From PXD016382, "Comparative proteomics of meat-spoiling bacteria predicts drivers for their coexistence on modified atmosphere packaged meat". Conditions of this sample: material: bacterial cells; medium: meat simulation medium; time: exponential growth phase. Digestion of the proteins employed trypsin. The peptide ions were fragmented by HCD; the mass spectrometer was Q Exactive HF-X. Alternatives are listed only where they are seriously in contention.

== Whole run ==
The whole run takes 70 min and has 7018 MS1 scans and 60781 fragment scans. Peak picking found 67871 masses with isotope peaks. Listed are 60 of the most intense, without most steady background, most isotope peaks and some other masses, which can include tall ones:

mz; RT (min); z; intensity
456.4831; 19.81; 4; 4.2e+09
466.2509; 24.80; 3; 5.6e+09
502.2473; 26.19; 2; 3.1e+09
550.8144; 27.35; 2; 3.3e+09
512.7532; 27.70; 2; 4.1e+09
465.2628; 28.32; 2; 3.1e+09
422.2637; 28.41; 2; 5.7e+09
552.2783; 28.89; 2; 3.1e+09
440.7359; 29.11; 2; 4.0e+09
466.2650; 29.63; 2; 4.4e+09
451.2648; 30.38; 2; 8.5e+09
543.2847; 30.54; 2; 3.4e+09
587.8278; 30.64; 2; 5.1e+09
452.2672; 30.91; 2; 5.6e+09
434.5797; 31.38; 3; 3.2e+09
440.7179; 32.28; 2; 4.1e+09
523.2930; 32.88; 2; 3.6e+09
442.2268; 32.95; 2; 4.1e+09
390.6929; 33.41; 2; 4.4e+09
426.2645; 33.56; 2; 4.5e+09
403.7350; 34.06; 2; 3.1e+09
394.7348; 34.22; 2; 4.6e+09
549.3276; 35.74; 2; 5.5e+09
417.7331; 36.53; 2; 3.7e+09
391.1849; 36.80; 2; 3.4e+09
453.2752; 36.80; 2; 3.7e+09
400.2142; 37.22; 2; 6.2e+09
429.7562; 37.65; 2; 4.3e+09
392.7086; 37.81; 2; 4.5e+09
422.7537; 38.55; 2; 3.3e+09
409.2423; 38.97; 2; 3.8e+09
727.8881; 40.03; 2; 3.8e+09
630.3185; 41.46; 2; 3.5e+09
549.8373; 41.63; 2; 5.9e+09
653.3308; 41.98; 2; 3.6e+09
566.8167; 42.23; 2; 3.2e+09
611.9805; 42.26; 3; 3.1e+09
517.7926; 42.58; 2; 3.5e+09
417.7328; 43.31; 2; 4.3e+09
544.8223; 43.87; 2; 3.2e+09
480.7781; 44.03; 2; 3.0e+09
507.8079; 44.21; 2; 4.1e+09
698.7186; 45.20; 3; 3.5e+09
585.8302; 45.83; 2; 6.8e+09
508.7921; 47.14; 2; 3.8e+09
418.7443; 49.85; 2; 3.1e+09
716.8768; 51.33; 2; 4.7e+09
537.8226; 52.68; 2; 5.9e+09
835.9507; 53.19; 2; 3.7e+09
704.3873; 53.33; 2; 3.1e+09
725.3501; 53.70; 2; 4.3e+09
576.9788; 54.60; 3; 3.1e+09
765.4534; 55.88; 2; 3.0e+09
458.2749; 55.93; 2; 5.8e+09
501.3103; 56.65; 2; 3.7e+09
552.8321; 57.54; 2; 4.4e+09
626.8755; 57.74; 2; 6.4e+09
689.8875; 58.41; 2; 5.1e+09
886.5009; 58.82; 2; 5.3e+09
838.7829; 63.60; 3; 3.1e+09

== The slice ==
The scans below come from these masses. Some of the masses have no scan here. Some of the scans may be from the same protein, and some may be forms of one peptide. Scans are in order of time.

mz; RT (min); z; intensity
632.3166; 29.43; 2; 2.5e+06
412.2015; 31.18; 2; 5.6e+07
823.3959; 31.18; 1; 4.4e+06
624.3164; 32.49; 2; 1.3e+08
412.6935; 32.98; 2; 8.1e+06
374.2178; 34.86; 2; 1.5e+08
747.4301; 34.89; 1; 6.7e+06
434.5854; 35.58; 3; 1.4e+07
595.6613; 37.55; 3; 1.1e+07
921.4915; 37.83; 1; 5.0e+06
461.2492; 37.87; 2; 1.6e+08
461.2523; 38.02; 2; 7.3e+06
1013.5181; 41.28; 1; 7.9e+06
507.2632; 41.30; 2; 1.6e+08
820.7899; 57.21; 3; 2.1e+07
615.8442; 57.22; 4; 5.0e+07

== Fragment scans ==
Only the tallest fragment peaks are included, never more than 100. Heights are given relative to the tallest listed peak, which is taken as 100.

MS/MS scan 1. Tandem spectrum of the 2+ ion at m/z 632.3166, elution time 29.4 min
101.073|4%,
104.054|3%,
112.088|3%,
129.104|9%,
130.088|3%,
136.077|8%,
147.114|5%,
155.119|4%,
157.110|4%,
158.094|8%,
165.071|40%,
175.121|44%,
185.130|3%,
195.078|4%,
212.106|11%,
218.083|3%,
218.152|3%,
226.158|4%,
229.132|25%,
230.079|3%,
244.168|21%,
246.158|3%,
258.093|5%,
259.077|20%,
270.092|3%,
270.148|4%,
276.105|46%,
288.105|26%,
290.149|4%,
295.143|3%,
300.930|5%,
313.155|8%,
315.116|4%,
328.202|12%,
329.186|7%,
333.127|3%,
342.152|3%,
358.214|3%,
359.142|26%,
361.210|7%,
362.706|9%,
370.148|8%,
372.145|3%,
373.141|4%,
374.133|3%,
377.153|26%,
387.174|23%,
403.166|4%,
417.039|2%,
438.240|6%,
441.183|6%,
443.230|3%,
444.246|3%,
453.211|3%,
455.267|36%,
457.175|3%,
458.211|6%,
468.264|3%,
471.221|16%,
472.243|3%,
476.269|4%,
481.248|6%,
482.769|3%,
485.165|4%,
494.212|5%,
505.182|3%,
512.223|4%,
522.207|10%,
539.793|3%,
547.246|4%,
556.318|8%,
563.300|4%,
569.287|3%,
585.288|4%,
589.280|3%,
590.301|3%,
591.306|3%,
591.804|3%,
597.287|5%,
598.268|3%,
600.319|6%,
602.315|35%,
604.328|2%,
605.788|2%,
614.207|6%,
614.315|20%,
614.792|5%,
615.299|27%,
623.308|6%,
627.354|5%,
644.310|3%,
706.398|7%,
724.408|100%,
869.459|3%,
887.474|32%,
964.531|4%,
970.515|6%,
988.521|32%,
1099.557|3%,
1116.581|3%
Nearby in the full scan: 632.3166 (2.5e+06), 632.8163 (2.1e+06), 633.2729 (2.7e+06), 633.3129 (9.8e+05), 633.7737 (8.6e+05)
Fragment assignments:
| m/z | ion |
|---|---|
| 147.114 | y1 |
| 244.168 | y2 |
| 358.214 | y3 |
| 455.267 | y4 |
| 556.318 | y5 |
| 627.354 | y6 |
| 724.408 | y7 |
| 362.706 | y7^2 |
| 887.474 | y8 |
| 988.521 | y9 |
| 1116.581 | y10 |
| 276.105 | b2 |
| 377.153 | b3 |
| 129.104 | y1-18 |
| 130.088 | y1-17 |
| 226.158 | y2-18 |
| 438.240 | y4-17 |
| 270.148 | y5-17^2 |
| 706.398 | y7-18 |
| 869.459 | y8-18 |
| 970.515 | y9-18 |
| 1099.557 | y10-17 |
| 212.106 | b2-64 |
| 258.093 | b2-18 |
| 259.077 | b2-17 |
| 313.155 | b3-64 |
| 359.142 | b3-18 |
| 522.207 | b4-18 |
| 644.310 | b6-64 |
| 623.308 | p-18^2 |
| 481.248 | internal-PATPN |
| 101.073 | Q immonium |
| 104.054 | M immonium |
| 136.077 | Y immonium |
Possible sequences:
#1 M(ox)QTYPATPNPK | high
Protein: Glycoside hydrolase family 1 protein (KIJ07_00780, A0ABS7V1M9)

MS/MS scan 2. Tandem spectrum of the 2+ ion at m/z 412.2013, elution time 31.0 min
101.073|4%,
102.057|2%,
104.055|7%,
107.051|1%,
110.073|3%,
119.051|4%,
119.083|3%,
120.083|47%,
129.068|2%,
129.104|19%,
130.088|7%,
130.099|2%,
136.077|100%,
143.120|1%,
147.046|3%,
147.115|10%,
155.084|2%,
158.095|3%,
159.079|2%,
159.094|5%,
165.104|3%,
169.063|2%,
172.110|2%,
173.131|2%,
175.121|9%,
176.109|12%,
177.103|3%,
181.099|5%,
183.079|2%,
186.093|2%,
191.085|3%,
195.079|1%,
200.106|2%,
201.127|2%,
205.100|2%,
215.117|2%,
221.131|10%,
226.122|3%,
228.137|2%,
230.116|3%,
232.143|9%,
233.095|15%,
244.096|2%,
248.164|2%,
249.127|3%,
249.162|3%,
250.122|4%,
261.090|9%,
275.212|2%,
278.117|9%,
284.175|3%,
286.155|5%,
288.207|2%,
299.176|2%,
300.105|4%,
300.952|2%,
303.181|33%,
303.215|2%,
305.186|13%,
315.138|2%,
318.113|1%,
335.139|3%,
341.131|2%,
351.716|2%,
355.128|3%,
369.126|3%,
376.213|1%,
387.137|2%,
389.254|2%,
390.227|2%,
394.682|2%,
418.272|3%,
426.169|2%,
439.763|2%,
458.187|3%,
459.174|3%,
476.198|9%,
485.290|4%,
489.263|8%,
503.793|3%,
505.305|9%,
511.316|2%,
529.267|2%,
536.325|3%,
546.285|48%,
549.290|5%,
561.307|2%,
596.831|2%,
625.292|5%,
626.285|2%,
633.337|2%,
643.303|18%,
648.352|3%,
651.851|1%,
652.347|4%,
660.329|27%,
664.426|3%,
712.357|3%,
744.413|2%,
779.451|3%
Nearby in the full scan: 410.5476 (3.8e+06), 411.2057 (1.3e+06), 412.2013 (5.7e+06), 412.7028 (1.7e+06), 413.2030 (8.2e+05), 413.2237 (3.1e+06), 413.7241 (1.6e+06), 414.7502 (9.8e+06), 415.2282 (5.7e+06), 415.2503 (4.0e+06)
Fragment assignments:
| m/z | ion |
|---|---|
| 175.121 | y1 |
| 232.143 | y2 |
| 303.181 | y3 |
| 489.263 | y4 |
| 546.285 | y5 |
| 660.329 | y6 |
| 278.117 | b2 |
| 335.139 | b3 |
| 158.095 | y1-17 |
| 215.117 | y2-17 |
| 286.155 | y3-17 |
| 643.303 | y6-17 |
| 261.090 | b2-17 |
| 318.113 | b3-17 |
| 250.122 | a2 |
| 101.073 | internal-AG-28 |
| 129.068 | internal-AG |
| 136.077 | Y immonium |
| 159.094 | W immonium |
Possible sequences:
#1 YNGWAGR | high
Protein: Glycoside hydrolase family 1 protein (KIJ07_00780, A0ABS7V1M9)

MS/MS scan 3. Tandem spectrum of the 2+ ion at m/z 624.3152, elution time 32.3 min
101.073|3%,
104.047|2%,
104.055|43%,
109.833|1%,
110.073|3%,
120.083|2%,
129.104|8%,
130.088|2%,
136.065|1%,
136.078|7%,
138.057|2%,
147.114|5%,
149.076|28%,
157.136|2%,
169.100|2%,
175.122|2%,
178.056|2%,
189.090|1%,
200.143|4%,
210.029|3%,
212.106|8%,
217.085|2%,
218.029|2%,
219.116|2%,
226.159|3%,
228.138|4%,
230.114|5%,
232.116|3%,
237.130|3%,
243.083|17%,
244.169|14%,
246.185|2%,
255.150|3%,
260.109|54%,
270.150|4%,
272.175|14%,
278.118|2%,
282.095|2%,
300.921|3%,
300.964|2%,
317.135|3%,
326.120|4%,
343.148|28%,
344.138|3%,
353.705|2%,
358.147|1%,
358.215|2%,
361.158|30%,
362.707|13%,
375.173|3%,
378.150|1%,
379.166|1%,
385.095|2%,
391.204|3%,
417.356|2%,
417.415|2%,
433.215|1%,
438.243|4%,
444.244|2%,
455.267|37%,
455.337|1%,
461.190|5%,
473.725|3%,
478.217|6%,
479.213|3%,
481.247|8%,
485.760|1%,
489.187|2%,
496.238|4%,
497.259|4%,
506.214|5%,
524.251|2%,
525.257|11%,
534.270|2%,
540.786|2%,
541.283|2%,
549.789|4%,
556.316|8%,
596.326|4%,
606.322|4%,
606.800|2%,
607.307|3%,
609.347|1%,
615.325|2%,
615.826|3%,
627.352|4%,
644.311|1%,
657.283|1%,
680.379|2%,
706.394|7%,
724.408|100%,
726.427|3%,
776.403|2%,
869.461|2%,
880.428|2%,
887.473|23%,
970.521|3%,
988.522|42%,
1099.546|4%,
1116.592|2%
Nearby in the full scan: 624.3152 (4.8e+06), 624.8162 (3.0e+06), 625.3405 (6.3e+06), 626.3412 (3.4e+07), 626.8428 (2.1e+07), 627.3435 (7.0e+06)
Relative to scan 1, this peptide measures about 16.00 Da lighter. Shared peaks include that scan's y4, y5, y6, y7, y7^2, y8, y9 and y10. Moved by the same mass: that scan's b2 to 260.109, b3 to 361.158.
Fragment assignments:
| m/z | ion |
|---|---|
| 147.114 | y1 |
| 244.169 | y2 |
| 358.215 | y3 |
| 455.267 | y4 |
| 556.316 | y5 |
| 627.352 | y6 |
| 724.408 | y7 |
| 362.707 | y7^2 |
| 887.473 | y8 |
| 444.244 | y8^2 |
| 988.522 | y9 |
| 1116.592 | y10 |
| 260.109 | b2 |
| 361.158 | b3 |
| 129.104 | y1-18 |
| 130.088 | y1-17 |
| 226.159 | y2-18 |
| 438.243 | y4-17 |
| 270.150 | y5-17^2 |
| 609.347 | y6-18 |
| 706.394 | y7-18 |
| 353.705 | y7-18^2 |
| 869.461 | y8-18 |
| 485.760 | y9-18^2 |
| 1099.546 | y10-17 |
| 549.789 | y10-18^2 |
| 243.083 | b2-17 |
| 343.148 | b3-18 |
| 506.214 | b4-18 |
| 232.116 | a2 |
| 169.100 | internal-PA |
| 212.106 | internal-PN |
| 230.114 | internal-QT |
| 433.215 | internal-TYPA |
| 481.247 | internal-PATPN |
| 101.073 | Q immonium |
| 104.055 | M immonium |
| 136.078 | Y immonium |
Possible sequences:
#1 MQTYPATPNPK | high
Protein: Glycoside hydrolase family 1 protein (KIJ07_00780, A0ABS7V1M9)

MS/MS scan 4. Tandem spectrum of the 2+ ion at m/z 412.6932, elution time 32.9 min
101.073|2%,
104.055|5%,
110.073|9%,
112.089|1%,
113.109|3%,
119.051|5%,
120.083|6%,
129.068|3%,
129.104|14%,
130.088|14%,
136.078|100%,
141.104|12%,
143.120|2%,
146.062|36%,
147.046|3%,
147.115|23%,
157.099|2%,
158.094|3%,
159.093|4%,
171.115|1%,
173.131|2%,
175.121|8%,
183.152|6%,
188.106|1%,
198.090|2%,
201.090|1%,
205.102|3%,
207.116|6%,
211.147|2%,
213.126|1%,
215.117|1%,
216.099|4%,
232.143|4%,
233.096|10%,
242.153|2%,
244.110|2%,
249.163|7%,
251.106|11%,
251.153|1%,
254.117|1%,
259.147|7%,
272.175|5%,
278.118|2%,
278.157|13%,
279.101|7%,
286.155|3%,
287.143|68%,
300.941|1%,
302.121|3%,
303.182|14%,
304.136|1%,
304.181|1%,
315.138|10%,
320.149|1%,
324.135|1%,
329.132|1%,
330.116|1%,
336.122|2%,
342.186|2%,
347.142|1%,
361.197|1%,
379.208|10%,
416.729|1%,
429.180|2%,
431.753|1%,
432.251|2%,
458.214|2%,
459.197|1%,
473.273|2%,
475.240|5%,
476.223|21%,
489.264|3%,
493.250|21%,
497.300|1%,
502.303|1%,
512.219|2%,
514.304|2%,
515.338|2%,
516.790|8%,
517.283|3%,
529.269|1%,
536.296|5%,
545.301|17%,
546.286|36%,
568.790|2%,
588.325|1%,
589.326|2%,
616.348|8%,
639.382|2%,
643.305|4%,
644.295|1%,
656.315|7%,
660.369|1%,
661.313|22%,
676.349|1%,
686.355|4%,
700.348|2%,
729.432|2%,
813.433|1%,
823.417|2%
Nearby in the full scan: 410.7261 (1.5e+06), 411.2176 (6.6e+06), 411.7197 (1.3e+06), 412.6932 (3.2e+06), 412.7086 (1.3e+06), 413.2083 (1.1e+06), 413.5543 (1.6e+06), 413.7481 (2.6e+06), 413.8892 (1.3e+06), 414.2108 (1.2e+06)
Compared with scan 2, the neutral mass is about 0.98 Da heavier. Recurring here: scan 2's y1, y2, y3, y4 and y5. Shifted by that mass: that scan's b2 to 279.101, b3 to 336.122, y6 to 661.313.
Fragment assignments:
| m/z | ion |
|---|---|
| 175.121 | y1 |
| 232.143 | y2 |
| 303.182 | y3 |
| 489.264 | y4 |
| 546.286 | y5 |
| 661.313 | y6 |
| 279.101 | b2 |
| 336.122 | b3 |
| 158.094 | y1-17 |
| 215.117 | y2-17 |
| 286.155 | y3-17 |
| 251.106 | a2 |
| 112.089 | R-17 immonium |
| 136.078 | Y immonium |
| 159.093 | W immonium |
Possible sequences:
#1 YN(deam)GWAGR | high
Protein: Glycoside hydrolase family 1 protein (KIJ07_00780, A0ABS7V1M9)

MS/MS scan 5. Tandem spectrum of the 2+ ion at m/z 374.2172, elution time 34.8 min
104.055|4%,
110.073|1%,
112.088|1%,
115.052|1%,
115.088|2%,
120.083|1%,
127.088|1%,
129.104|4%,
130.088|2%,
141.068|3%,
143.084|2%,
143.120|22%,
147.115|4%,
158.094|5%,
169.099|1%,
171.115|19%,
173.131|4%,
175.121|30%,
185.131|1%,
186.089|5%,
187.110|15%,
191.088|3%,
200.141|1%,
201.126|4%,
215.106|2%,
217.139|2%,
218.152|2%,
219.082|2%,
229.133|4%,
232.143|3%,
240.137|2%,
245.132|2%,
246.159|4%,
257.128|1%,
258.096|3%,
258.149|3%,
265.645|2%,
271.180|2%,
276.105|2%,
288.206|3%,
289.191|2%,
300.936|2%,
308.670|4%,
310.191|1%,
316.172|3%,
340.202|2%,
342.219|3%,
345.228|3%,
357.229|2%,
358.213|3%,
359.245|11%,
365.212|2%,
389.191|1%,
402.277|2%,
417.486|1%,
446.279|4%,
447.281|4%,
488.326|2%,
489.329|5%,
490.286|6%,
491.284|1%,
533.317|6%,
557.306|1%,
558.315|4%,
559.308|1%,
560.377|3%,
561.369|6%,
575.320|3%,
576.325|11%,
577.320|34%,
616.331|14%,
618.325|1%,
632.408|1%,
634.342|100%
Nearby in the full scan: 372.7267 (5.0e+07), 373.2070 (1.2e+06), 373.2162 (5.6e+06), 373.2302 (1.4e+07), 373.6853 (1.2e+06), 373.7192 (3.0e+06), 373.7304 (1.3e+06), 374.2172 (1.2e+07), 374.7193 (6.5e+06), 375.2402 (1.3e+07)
Fragment assignments:
| m/z | ion |
|---|---|
| 175.121 | y1 |
| 246.159 | y2 |
| 359.245 | y3 |
| 490.286 | y4 |
| 577.320 | y5 |
| 634.342 | y6 |
| 171.115 | b2 |
| 258.149 | b3 |
| 389.191 | b4 |
| 158.094 | y1-17 |
| 229.133 | y2-17 |
| 342.219 | y3-17 |
| 559.308 | y5-18 |
| 616.331 | y6-18 |
| 308.670 | y6-18^2 |
| 240.137 | b3-18 |
| 143.120 | a2 |
| 365.212 | p-18^2 |
| 185.131 | internal-LA |
| 191.088 | internal-SM-28 |
| 219.082 | internal-SM |
| 258.096 | internal-GSM-18 |
| 276.105 | internal-GSM |
| 316.172 | internal-MLA |
| 104.055 | M immonium |
| 112.088 | R-17 immonium |
Possible sequences:
#1 IGSMLAR | high
Protein: Glycoside hydrolase family 1 protein (KIJ07_00780, A0ABS7V1M9)

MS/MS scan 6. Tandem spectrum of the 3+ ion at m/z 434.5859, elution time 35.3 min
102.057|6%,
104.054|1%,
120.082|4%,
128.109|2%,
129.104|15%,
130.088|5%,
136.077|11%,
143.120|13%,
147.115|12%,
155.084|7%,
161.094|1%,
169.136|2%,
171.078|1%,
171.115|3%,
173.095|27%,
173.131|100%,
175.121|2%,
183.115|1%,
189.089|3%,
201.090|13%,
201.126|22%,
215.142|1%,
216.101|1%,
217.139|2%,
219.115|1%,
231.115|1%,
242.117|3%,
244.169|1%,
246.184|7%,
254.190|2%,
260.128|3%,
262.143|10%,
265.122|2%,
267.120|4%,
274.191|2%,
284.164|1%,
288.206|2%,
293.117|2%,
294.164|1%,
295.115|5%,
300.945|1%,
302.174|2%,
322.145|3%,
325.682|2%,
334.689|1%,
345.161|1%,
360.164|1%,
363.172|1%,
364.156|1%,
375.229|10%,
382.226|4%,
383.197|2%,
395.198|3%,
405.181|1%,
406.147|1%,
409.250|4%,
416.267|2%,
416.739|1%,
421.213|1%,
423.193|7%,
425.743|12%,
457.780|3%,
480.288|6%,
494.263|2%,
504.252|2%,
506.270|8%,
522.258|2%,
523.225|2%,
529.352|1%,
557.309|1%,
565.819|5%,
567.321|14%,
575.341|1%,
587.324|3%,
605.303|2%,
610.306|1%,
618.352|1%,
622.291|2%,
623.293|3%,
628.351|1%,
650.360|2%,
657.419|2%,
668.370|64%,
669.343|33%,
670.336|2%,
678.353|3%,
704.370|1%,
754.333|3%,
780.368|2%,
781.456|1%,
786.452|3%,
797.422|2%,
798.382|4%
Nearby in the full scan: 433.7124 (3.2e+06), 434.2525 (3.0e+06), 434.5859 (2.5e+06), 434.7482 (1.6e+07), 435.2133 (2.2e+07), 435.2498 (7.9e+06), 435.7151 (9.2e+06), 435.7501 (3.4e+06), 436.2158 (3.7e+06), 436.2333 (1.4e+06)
Fragment assignments:
| m/z | ion |
|---|---|
| 175.121 | y1 |
| 288.206 | y2 |
| 416.267 | y3 |
| 529.352 | y4 |
| 786.452 | y6 |
| 457.780 | y7^2 |
| 565.819 | y9^2 |
| 171.115 | b2 |
| 557.309 | y9-17^2 |
| 143.120 | a2 |
| 102.057 | E immonium |
Possible sequences:
#1 GLSEKEQLQIR selected as M+1 | fairly high
Protein: Glycoside hydrolase family 1 protein (KIJ07_00780, A0ABS7V1M9)

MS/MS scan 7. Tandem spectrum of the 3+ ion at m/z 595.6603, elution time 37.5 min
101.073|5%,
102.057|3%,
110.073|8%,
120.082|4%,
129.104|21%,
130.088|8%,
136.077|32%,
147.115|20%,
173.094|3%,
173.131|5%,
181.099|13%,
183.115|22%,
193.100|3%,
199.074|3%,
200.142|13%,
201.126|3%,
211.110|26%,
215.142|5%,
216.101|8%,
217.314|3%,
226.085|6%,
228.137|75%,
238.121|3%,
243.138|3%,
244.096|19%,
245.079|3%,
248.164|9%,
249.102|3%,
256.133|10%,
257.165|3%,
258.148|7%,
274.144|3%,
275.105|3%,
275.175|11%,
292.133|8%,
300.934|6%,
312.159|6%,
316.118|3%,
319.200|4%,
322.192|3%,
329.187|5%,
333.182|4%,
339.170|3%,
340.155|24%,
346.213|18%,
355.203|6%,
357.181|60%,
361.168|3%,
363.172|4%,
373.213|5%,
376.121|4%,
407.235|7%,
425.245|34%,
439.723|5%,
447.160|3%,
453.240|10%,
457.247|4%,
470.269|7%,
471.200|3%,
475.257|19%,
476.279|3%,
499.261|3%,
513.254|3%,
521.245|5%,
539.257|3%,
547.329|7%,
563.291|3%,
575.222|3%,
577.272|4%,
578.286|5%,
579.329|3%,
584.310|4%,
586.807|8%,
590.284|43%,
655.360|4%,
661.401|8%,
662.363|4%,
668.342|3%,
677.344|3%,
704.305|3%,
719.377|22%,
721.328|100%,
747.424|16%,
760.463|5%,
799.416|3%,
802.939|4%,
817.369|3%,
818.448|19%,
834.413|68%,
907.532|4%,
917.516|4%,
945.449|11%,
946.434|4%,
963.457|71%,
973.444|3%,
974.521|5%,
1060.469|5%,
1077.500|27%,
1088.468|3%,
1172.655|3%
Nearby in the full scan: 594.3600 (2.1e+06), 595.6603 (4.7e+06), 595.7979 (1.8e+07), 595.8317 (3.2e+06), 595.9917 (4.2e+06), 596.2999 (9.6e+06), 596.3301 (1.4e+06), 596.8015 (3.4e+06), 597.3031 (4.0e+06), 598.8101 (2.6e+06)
Fragment assignments:
| m/z | ion |
|---|---|
| 147.115 | y1 |
| 248.164 | y2 |
| 319.200 | y3 |
| 661.401 | y7 |
| 760.463 | y8 |
| 907.532 | y9 |
| 1172.655 | y11 |
| 655.360 | y12^2 |
| 747.424 | y14^2 |
| 292.133 | b2 |
| 363.172 | b3 |
| 439.723 | b7^2 |
| 513.254 | b8^2 |
| 677.344 | b12^2 |
| 129.104 | y1-18 |
| 130.088 | y1-17 |
| 322.192 | y7-18^2 |
| 802.939 | y15-17^2 |
| 275.105 | b2-17 |
| 668.342 | b12-18^2 |
| 101.073 | Q immonium |
| 110.073 | H immonium |
| 120.082 | F immonium |
| 136.077 | Y immonium |
Possible sequences:
#1 YQALHHQFVASAIATK | fairly high
Protein: Glycoside hydrolase family 1 protein (KIJ07_00780, A0ABS7V1M9)
Likely co-fragmented peptide: LNELMDEAQK (2+), giving b2 228.137, y2 275.175, y3 346.213, b3 357.181, b4 470.269, y4 475.257, y5 590.284, y6 721.328, y7 834.413, y8 963.457, y9 1077.500

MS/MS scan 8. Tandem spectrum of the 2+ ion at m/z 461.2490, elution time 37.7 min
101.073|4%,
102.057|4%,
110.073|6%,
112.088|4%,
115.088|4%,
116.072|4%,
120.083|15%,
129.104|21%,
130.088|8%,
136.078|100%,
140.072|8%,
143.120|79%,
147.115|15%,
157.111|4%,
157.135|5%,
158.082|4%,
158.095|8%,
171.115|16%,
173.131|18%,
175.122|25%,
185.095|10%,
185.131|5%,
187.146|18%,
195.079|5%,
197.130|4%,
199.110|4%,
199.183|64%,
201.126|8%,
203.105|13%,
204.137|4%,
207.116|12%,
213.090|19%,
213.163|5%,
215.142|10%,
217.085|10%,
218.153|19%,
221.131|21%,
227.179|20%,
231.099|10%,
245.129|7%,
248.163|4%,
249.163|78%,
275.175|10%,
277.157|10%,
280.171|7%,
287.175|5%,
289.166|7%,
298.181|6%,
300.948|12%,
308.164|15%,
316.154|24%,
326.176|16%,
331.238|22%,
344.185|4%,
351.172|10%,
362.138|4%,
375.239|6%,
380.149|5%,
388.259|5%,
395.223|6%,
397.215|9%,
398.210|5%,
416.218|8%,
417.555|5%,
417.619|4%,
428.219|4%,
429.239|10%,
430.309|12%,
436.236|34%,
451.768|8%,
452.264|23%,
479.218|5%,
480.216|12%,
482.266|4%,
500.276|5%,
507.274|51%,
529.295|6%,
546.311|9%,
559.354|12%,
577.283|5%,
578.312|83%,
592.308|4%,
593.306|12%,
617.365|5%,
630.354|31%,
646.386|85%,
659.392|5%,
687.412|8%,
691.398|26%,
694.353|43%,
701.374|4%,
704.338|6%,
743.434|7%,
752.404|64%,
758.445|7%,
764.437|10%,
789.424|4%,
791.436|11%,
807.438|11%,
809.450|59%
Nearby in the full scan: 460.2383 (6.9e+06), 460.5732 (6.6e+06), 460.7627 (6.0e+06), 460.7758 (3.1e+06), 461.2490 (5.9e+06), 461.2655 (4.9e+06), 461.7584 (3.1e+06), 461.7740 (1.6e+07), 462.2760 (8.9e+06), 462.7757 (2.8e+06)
Fragment assignments:
| m/z | ion |
|---|---|
| 175.122 | y1 |
| 289.166 | y2 |
| 436.236 | y3 |
| 507.274 | y4 |
| 578.312 | y5 |
| 691.398 | y6 |
| 231.099 | b2 |
| 344.185 | b3 |
| 157.111 | y1-18 |
| 158.095 | y1-17 |
| 213.090 | b2-18 |
| 326.176 | b3-18 |
| 397.215 | b4-18 |
| 102.057 | a1 |
| 203.105 | a2 |
| 112.088 | R-17 immonium |
| 120.083 | F immonium |
Possible sequences:
#1 ETIAAFNR | high
Protein: Glycoside hydrolase family 1 protein (KIJ07_00780, A0ABS7V1M9)
Likely co-fragmented peptide: IYSEVLAK (2+), giving y1 147.115, y2 218.153, b2 277.157, y3 331.238, y4 430.309, y5 559.354, b5 592.308, y6 646.386, y7 809.450

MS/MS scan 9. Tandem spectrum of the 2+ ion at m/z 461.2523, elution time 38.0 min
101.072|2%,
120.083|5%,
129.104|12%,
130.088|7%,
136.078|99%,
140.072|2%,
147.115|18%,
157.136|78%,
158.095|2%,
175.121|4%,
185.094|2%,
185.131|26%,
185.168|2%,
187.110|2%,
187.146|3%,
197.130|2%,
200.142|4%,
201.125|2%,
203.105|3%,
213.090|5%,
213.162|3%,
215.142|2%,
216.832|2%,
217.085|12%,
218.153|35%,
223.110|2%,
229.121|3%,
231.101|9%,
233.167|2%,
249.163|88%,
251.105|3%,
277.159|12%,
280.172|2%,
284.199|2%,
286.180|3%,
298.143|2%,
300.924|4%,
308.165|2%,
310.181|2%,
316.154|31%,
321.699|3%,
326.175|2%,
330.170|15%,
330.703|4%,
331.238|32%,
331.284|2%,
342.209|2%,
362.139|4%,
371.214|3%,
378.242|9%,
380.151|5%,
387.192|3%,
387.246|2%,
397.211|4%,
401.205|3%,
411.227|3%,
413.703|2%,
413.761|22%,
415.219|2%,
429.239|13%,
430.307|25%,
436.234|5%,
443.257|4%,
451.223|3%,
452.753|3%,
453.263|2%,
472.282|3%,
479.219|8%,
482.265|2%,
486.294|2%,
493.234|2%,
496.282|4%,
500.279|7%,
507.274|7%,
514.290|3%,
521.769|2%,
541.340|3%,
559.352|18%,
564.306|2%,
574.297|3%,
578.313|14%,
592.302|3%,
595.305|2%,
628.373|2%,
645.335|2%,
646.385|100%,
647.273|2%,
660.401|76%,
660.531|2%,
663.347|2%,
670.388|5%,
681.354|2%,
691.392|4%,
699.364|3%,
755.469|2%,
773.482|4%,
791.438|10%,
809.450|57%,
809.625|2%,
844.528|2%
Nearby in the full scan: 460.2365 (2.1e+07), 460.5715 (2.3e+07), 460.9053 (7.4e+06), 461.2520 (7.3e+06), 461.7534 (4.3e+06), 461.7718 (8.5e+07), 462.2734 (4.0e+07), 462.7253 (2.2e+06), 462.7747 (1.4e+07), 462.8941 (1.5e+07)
Same precursor as scan 8 and at about the same time. Recurring here: that scan's b2, y1, y3, y4, y5 and y6.
Fragment assignments:
| m/z | ion |
|---|---|
| 175.121 | y1 |
| 436.234 | y3 |
| 507.274 | y4 |
| 578.313 | y5 |
| 691.392 | y6 |
| 231.101 | b2 |
| 415.219 | b4 |
| 158.095 | y1-17 |
| 213.090 | b2-18 |
| 326.175 | b3-18 |
| 397.211 | b4-18 |
| 203.105 | a2 |
| 120.083 | F immonium |
Possible sequences:
#1 ETIAAFNR | fairly high
Protein: Glycoside hydrolase family 1 protein (KIJ07_00780, A0ABS7V1M9)
Likely co-fragmented peptide: IYSEVLAK (2+), giving y1 147.115, y2 218.153, b2 277.159, y3 331.238, y4 430.307, b4 493.234, y5 559.352, b5 592.302, y6 646.385, y7 809.450

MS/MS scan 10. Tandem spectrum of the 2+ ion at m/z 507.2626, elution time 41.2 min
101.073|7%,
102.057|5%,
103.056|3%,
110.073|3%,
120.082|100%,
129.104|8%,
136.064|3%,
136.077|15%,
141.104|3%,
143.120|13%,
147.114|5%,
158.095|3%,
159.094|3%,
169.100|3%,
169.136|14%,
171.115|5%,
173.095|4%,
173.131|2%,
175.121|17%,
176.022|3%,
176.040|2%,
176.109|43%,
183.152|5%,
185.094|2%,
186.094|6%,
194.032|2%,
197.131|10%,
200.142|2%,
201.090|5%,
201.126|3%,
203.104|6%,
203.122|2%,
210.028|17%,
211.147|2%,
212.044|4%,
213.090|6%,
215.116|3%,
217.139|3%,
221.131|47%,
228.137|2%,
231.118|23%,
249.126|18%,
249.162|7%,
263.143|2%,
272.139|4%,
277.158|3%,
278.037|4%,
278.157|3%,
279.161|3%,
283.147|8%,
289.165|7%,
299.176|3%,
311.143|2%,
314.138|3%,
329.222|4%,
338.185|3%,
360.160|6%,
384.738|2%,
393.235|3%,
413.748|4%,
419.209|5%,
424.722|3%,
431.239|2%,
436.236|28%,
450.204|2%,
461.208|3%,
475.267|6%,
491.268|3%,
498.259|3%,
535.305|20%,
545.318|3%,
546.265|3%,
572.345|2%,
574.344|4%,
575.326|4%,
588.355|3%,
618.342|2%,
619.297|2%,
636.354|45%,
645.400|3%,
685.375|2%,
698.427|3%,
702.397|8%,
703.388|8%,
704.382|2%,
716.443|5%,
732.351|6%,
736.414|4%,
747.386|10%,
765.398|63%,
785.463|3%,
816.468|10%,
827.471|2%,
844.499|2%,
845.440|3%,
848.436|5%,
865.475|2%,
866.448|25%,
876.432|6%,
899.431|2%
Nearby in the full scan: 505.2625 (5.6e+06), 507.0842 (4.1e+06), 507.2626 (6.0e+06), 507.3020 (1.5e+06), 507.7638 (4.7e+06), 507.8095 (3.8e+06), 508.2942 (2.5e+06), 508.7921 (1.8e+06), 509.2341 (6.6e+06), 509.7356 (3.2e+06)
Fragment assignments:
| m/z | ion |
|---|---|
| 175.121 | y1 |
| 289.165 | y2 |
| 436.236 | y3 |
| 535.305 | y4 |
| 636.354 | y5 |
| 765.398 | y6 |
| 866.448 | y7 |
| 249.126 | b2 |
| 158.095 | y1-17 |
| 272.139 | y2-17 |
| 419.209 | y3-17 |
| 618.342 | y5-18 |
| 747.386 | y6-18 |
| 848.436 | y7-18 |
| 424.722 | y7-18^2 |
| 231.118 | b2-18 |
| 360.160 | b3-18 |
| 461.208 | b4-18 |
| 221.131 | a2 |
| 498.259 | p-18^2 |
| 173.131 | internal-TV-28 |
| 201.126 | internal-TV |
| 102.057 | E immonium |
| 120.082 | F immonium |
Possible sequences:
#1 FTETVFNR | high
Protein: Glycoside hydrolase family 1 protein (KIJ07_00780, A0ABS7V1M9)

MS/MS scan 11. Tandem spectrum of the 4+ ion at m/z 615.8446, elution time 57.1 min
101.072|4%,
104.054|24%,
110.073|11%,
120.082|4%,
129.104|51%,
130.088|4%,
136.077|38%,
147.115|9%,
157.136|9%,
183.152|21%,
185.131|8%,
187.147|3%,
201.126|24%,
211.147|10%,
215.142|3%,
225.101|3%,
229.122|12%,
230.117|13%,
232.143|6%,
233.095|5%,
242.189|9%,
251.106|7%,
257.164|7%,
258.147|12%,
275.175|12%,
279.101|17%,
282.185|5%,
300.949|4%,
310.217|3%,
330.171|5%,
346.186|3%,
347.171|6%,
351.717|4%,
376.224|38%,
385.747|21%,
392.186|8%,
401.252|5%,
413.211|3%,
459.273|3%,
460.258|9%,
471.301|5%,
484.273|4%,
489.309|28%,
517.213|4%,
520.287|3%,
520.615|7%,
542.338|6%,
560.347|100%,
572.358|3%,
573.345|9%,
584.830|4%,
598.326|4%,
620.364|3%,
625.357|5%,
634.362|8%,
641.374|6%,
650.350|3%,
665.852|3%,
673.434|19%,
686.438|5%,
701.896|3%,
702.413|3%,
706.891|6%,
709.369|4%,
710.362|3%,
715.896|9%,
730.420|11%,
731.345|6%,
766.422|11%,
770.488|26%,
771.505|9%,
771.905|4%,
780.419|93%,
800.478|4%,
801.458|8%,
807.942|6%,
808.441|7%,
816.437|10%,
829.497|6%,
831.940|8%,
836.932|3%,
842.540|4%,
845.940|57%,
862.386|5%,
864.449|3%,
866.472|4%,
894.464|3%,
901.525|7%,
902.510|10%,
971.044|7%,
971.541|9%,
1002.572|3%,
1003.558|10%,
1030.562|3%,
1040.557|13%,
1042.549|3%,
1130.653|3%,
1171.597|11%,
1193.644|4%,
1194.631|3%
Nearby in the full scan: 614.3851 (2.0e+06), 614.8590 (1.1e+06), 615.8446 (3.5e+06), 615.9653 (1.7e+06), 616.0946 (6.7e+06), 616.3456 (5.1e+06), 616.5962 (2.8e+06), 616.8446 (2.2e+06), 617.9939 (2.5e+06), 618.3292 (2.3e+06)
Fragment assignments:
| m/z | ion |
|---|---|
| 147.115 | y1 |
| 275.175 | y2 |
| 376.224 | y3 |
| 489.309 | y4 |
| 560.347 | y5 |
| 673.434 | y6 |
| 770.488 | y7 |
| 385.747 | y7^2 |
| 901.525 | y8 |
| 1030.562 | y9 |
| 1193.644 | y10 |
| 665.852 | y11^2 |
| 709.369 | y12^2 |
| 816.437 | y14^2 |
| 971.044 | y17^2 |
| 279.101 | b2 |
| 392.186 | b3 |
| 520.287 | b4 |
| 730.420 | b6 |
| 829.497 | b7 |
| 1130.653 | b10 |
| 634.362 | b11^2 |
| 715.896 | b12^2 |
| 780.419 | b13^2 |
| 520.615 | b13^3 |
| 845.940 | b14^2 |
| 894.464 | b15^2 |
| 129.104 | y1-18 |
| 130.088 | y1-17 |
| 257.164 | y2-18 |
| 258.147 | y2-17 |
| 471.301 | y4-18 |
| 542.338 | y5-18 |
| 625.357 | b11-18^2 |
| 706.891 | b12-18^2 |
| 771.905 | b13-17^2 |
| 836.932 | b14-18^2 |
| 251.106 | a2 |
| 157.136 | internal-IA-28 |
| 183.152 | internal-PL-28 |
| 185.131 | internal-IA |
| 187.147 | internal-TL-28 |
| 201.126 | internal-VT |
| 211.147 | internal-PL |
| 215.142 | internal-TL |
| 225.101 | internal-SH |
| 229.122 | internal-DI |
| 230.117 | internal-TQ |
| 242.189 | internal-IK |
| 282.185 | internal-PIA |
| 310.217 | internal-PLV |
| 517.213 | internal-SHYE |
| 101.072 | Q immonium |
| 104.054 | M immonium |
| 110.073 | H immonium |
| 136.077 | Y immonium |
| 971.541 | y17^2 isotope |
Possible sequences:
#1 YDIKPLVTLSHYEMPIALTQK | high
Protein: Glycoside hydrolase family 1 protein (KIJ07_00780, A0ABS7V1M9)

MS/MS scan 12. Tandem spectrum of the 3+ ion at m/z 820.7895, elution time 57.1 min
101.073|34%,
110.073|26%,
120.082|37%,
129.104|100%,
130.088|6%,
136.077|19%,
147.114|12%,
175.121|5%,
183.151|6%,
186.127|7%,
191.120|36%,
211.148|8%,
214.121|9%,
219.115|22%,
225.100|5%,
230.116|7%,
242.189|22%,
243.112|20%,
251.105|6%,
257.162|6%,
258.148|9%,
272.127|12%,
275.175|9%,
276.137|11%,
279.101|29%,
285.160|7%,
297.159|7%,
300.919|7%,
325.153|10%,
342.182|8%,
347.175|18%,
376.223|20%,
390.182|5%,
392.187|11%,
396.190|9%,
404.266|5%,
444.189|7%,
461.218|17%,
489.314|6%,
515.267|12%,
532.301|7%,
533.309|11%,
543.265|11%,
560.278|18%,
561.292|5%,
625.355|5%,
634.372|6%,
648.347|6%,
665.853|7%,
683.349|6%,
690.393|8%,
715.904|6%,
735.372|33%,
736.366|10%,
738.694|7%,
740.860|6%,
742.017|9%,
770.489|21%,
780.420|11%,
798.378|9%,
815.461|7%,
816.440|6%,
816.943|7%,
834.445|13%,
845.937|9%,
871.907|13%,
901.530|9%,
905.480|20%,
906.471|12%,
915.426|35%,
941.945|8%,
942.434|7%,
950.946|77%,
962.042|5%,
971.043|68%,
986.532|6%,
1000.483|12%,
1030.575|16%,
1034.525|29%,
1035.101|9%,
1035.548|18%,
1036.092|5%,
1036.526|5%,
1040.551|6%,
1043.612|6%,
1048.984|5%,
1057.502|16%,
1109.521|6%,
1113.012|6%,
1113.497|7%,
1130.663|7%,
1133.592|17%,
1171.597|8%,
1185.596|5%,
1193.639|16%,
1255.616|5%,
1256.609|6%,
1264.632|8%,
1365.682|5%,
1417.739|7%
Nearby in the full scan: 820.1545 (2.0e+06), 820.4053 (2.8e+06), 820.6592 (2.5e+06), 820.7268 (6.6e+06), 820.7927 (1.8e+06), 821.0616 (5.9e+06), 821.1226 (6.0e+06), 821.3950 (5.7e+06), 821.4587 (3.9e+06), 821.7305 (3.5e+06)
The same neutral mass as scan 11, at another charge and at about the same time. Shared peaks include that scan's y4, y7, y8, y9, y10, y11^2, y14^2 and y17^2.
Fragment assignments:
| m/z | ion |
|---|---|
| 147.114 | y1 |
| 275.175 | y2 |
| 376.223 | y3 |
| 489.314 | y4 |
| 770.489 | y7 |
| 901.530 | y8 |
| 1030.575 | y9 |
| 1193.639 | y10 |
| 665.853 | y11^2 |
| 1417.739 | y12 |
| 816.440 | y14^2 |
| 971.043 | y17^2 |
| 1035.101 | y18^2 |
| 690.393 | y18^3 |
| 279.101 | b2 |
| 392.187 | b3 |
| 1130.663 | b10 |
| 634.372 | b11^2 |
| 715.904 | b12^2 |
| 780.420 | b13^2 |
| 845.937 | b14^2 |
| 986.532 | b17^2 |
| 129.104 | y1-18 |
| 130.088 | y1-17 |
| 257.162 | y2-18 |
| 258.148 | y2-17 |
| 962.042 | y17-18^2 |
| 625.355 | b11-18^2 |
| 251.105 | a2 |
| 101.073 | Q immonium |
| 110.073 | H immonium |
| 136.077 | Y immonium |
| 816.943 | y14^2 isotope |
Possible sequences:
#1 YDIKPLVTLSHYEMPIALTQK | high
Protein: Glycoside hydrolase family 1 protein (KIJ07_00780, A0ABS7V1M9)

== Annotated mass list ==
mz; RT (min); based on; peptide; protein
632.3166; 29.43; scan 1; M(ox)QTYPATPNPK; Glycoside hydrolase family 1 protein (A0ABS7V1M9)
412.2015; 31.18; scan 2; YNGWAGR; Glycoside hydrolase family 1 protein (A0ABS7V1M9)
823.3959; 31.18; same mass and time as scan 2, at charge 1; YNGWAGR; Glycoside hydrolase family 1 protein (A0ABS7V1M9)
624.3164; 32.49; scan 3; MQTYPATPNPK; Glycoside hydrolase family 1 protein (A0ABS7V1M9)
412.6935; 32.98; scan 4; YN(deam)GWAGR; Glycoside hydrolase family 1 protein (A0ABS7V1M9)
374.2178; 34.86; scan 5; IGSMLAR; Glycoside hydrolase family 1 protein (A0ABS7V1M9)
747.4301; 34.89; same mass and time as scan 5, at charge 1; IGSMLAR; Glycoside hydrolase family 1 protein (A0ABS7V1M9)
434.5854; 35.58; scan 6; GLSEKEQLQIR selected as M+1; Glycoside hydrolase family 1 protein (A0ABS7V1M9)
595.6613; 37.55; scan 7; YQALHHQFVASAIATK; Glycoside hydrolase family 1 protein (A0ABS7V1M9)
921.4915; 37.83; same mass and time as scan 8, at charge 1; ETIAAFNR; Glycoside hydrolase family 1 protein (A0ABS7V1M9)
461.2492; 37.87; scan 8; ETIAAFNR; Glycoside hydrolase family 1 protein (A0ABS7V1M9)
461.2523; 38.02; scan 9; ETIAAFNR; Glycoside hydrolase family 1 protein (A0ABS7V1M9)
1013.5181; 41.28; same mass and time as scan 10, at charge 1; FTETVFNR; Glycoside hydrolase family 1 protein (A0ABS7V1M9)
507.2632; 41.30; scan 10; FTETVFNR; Glycoside hydrolase family 1 protein (A0ABS7V1M9)
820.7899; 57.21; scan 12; YDIKPLVTLSHYEMPIALTQK; Glycoside hydrolase family 1 protein (A0ABS7V1M9)
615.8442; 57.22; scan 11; YDIKPLVTLSHYEMPIALTQK; Glycoside hydrolase family 1 protein (A0ABS7V1M9)

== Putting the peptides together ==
- Scans 1, 2, 3, 4, 5, 6, 7, 8, 9, 10, 11 and 12: 8 peptides of Glycoside hydrolase family 1 protein (KIJ07_00780, A0ABS7V1M9). These scans cover residues 136-179, 209-235 and 246-263 of its 484 residues.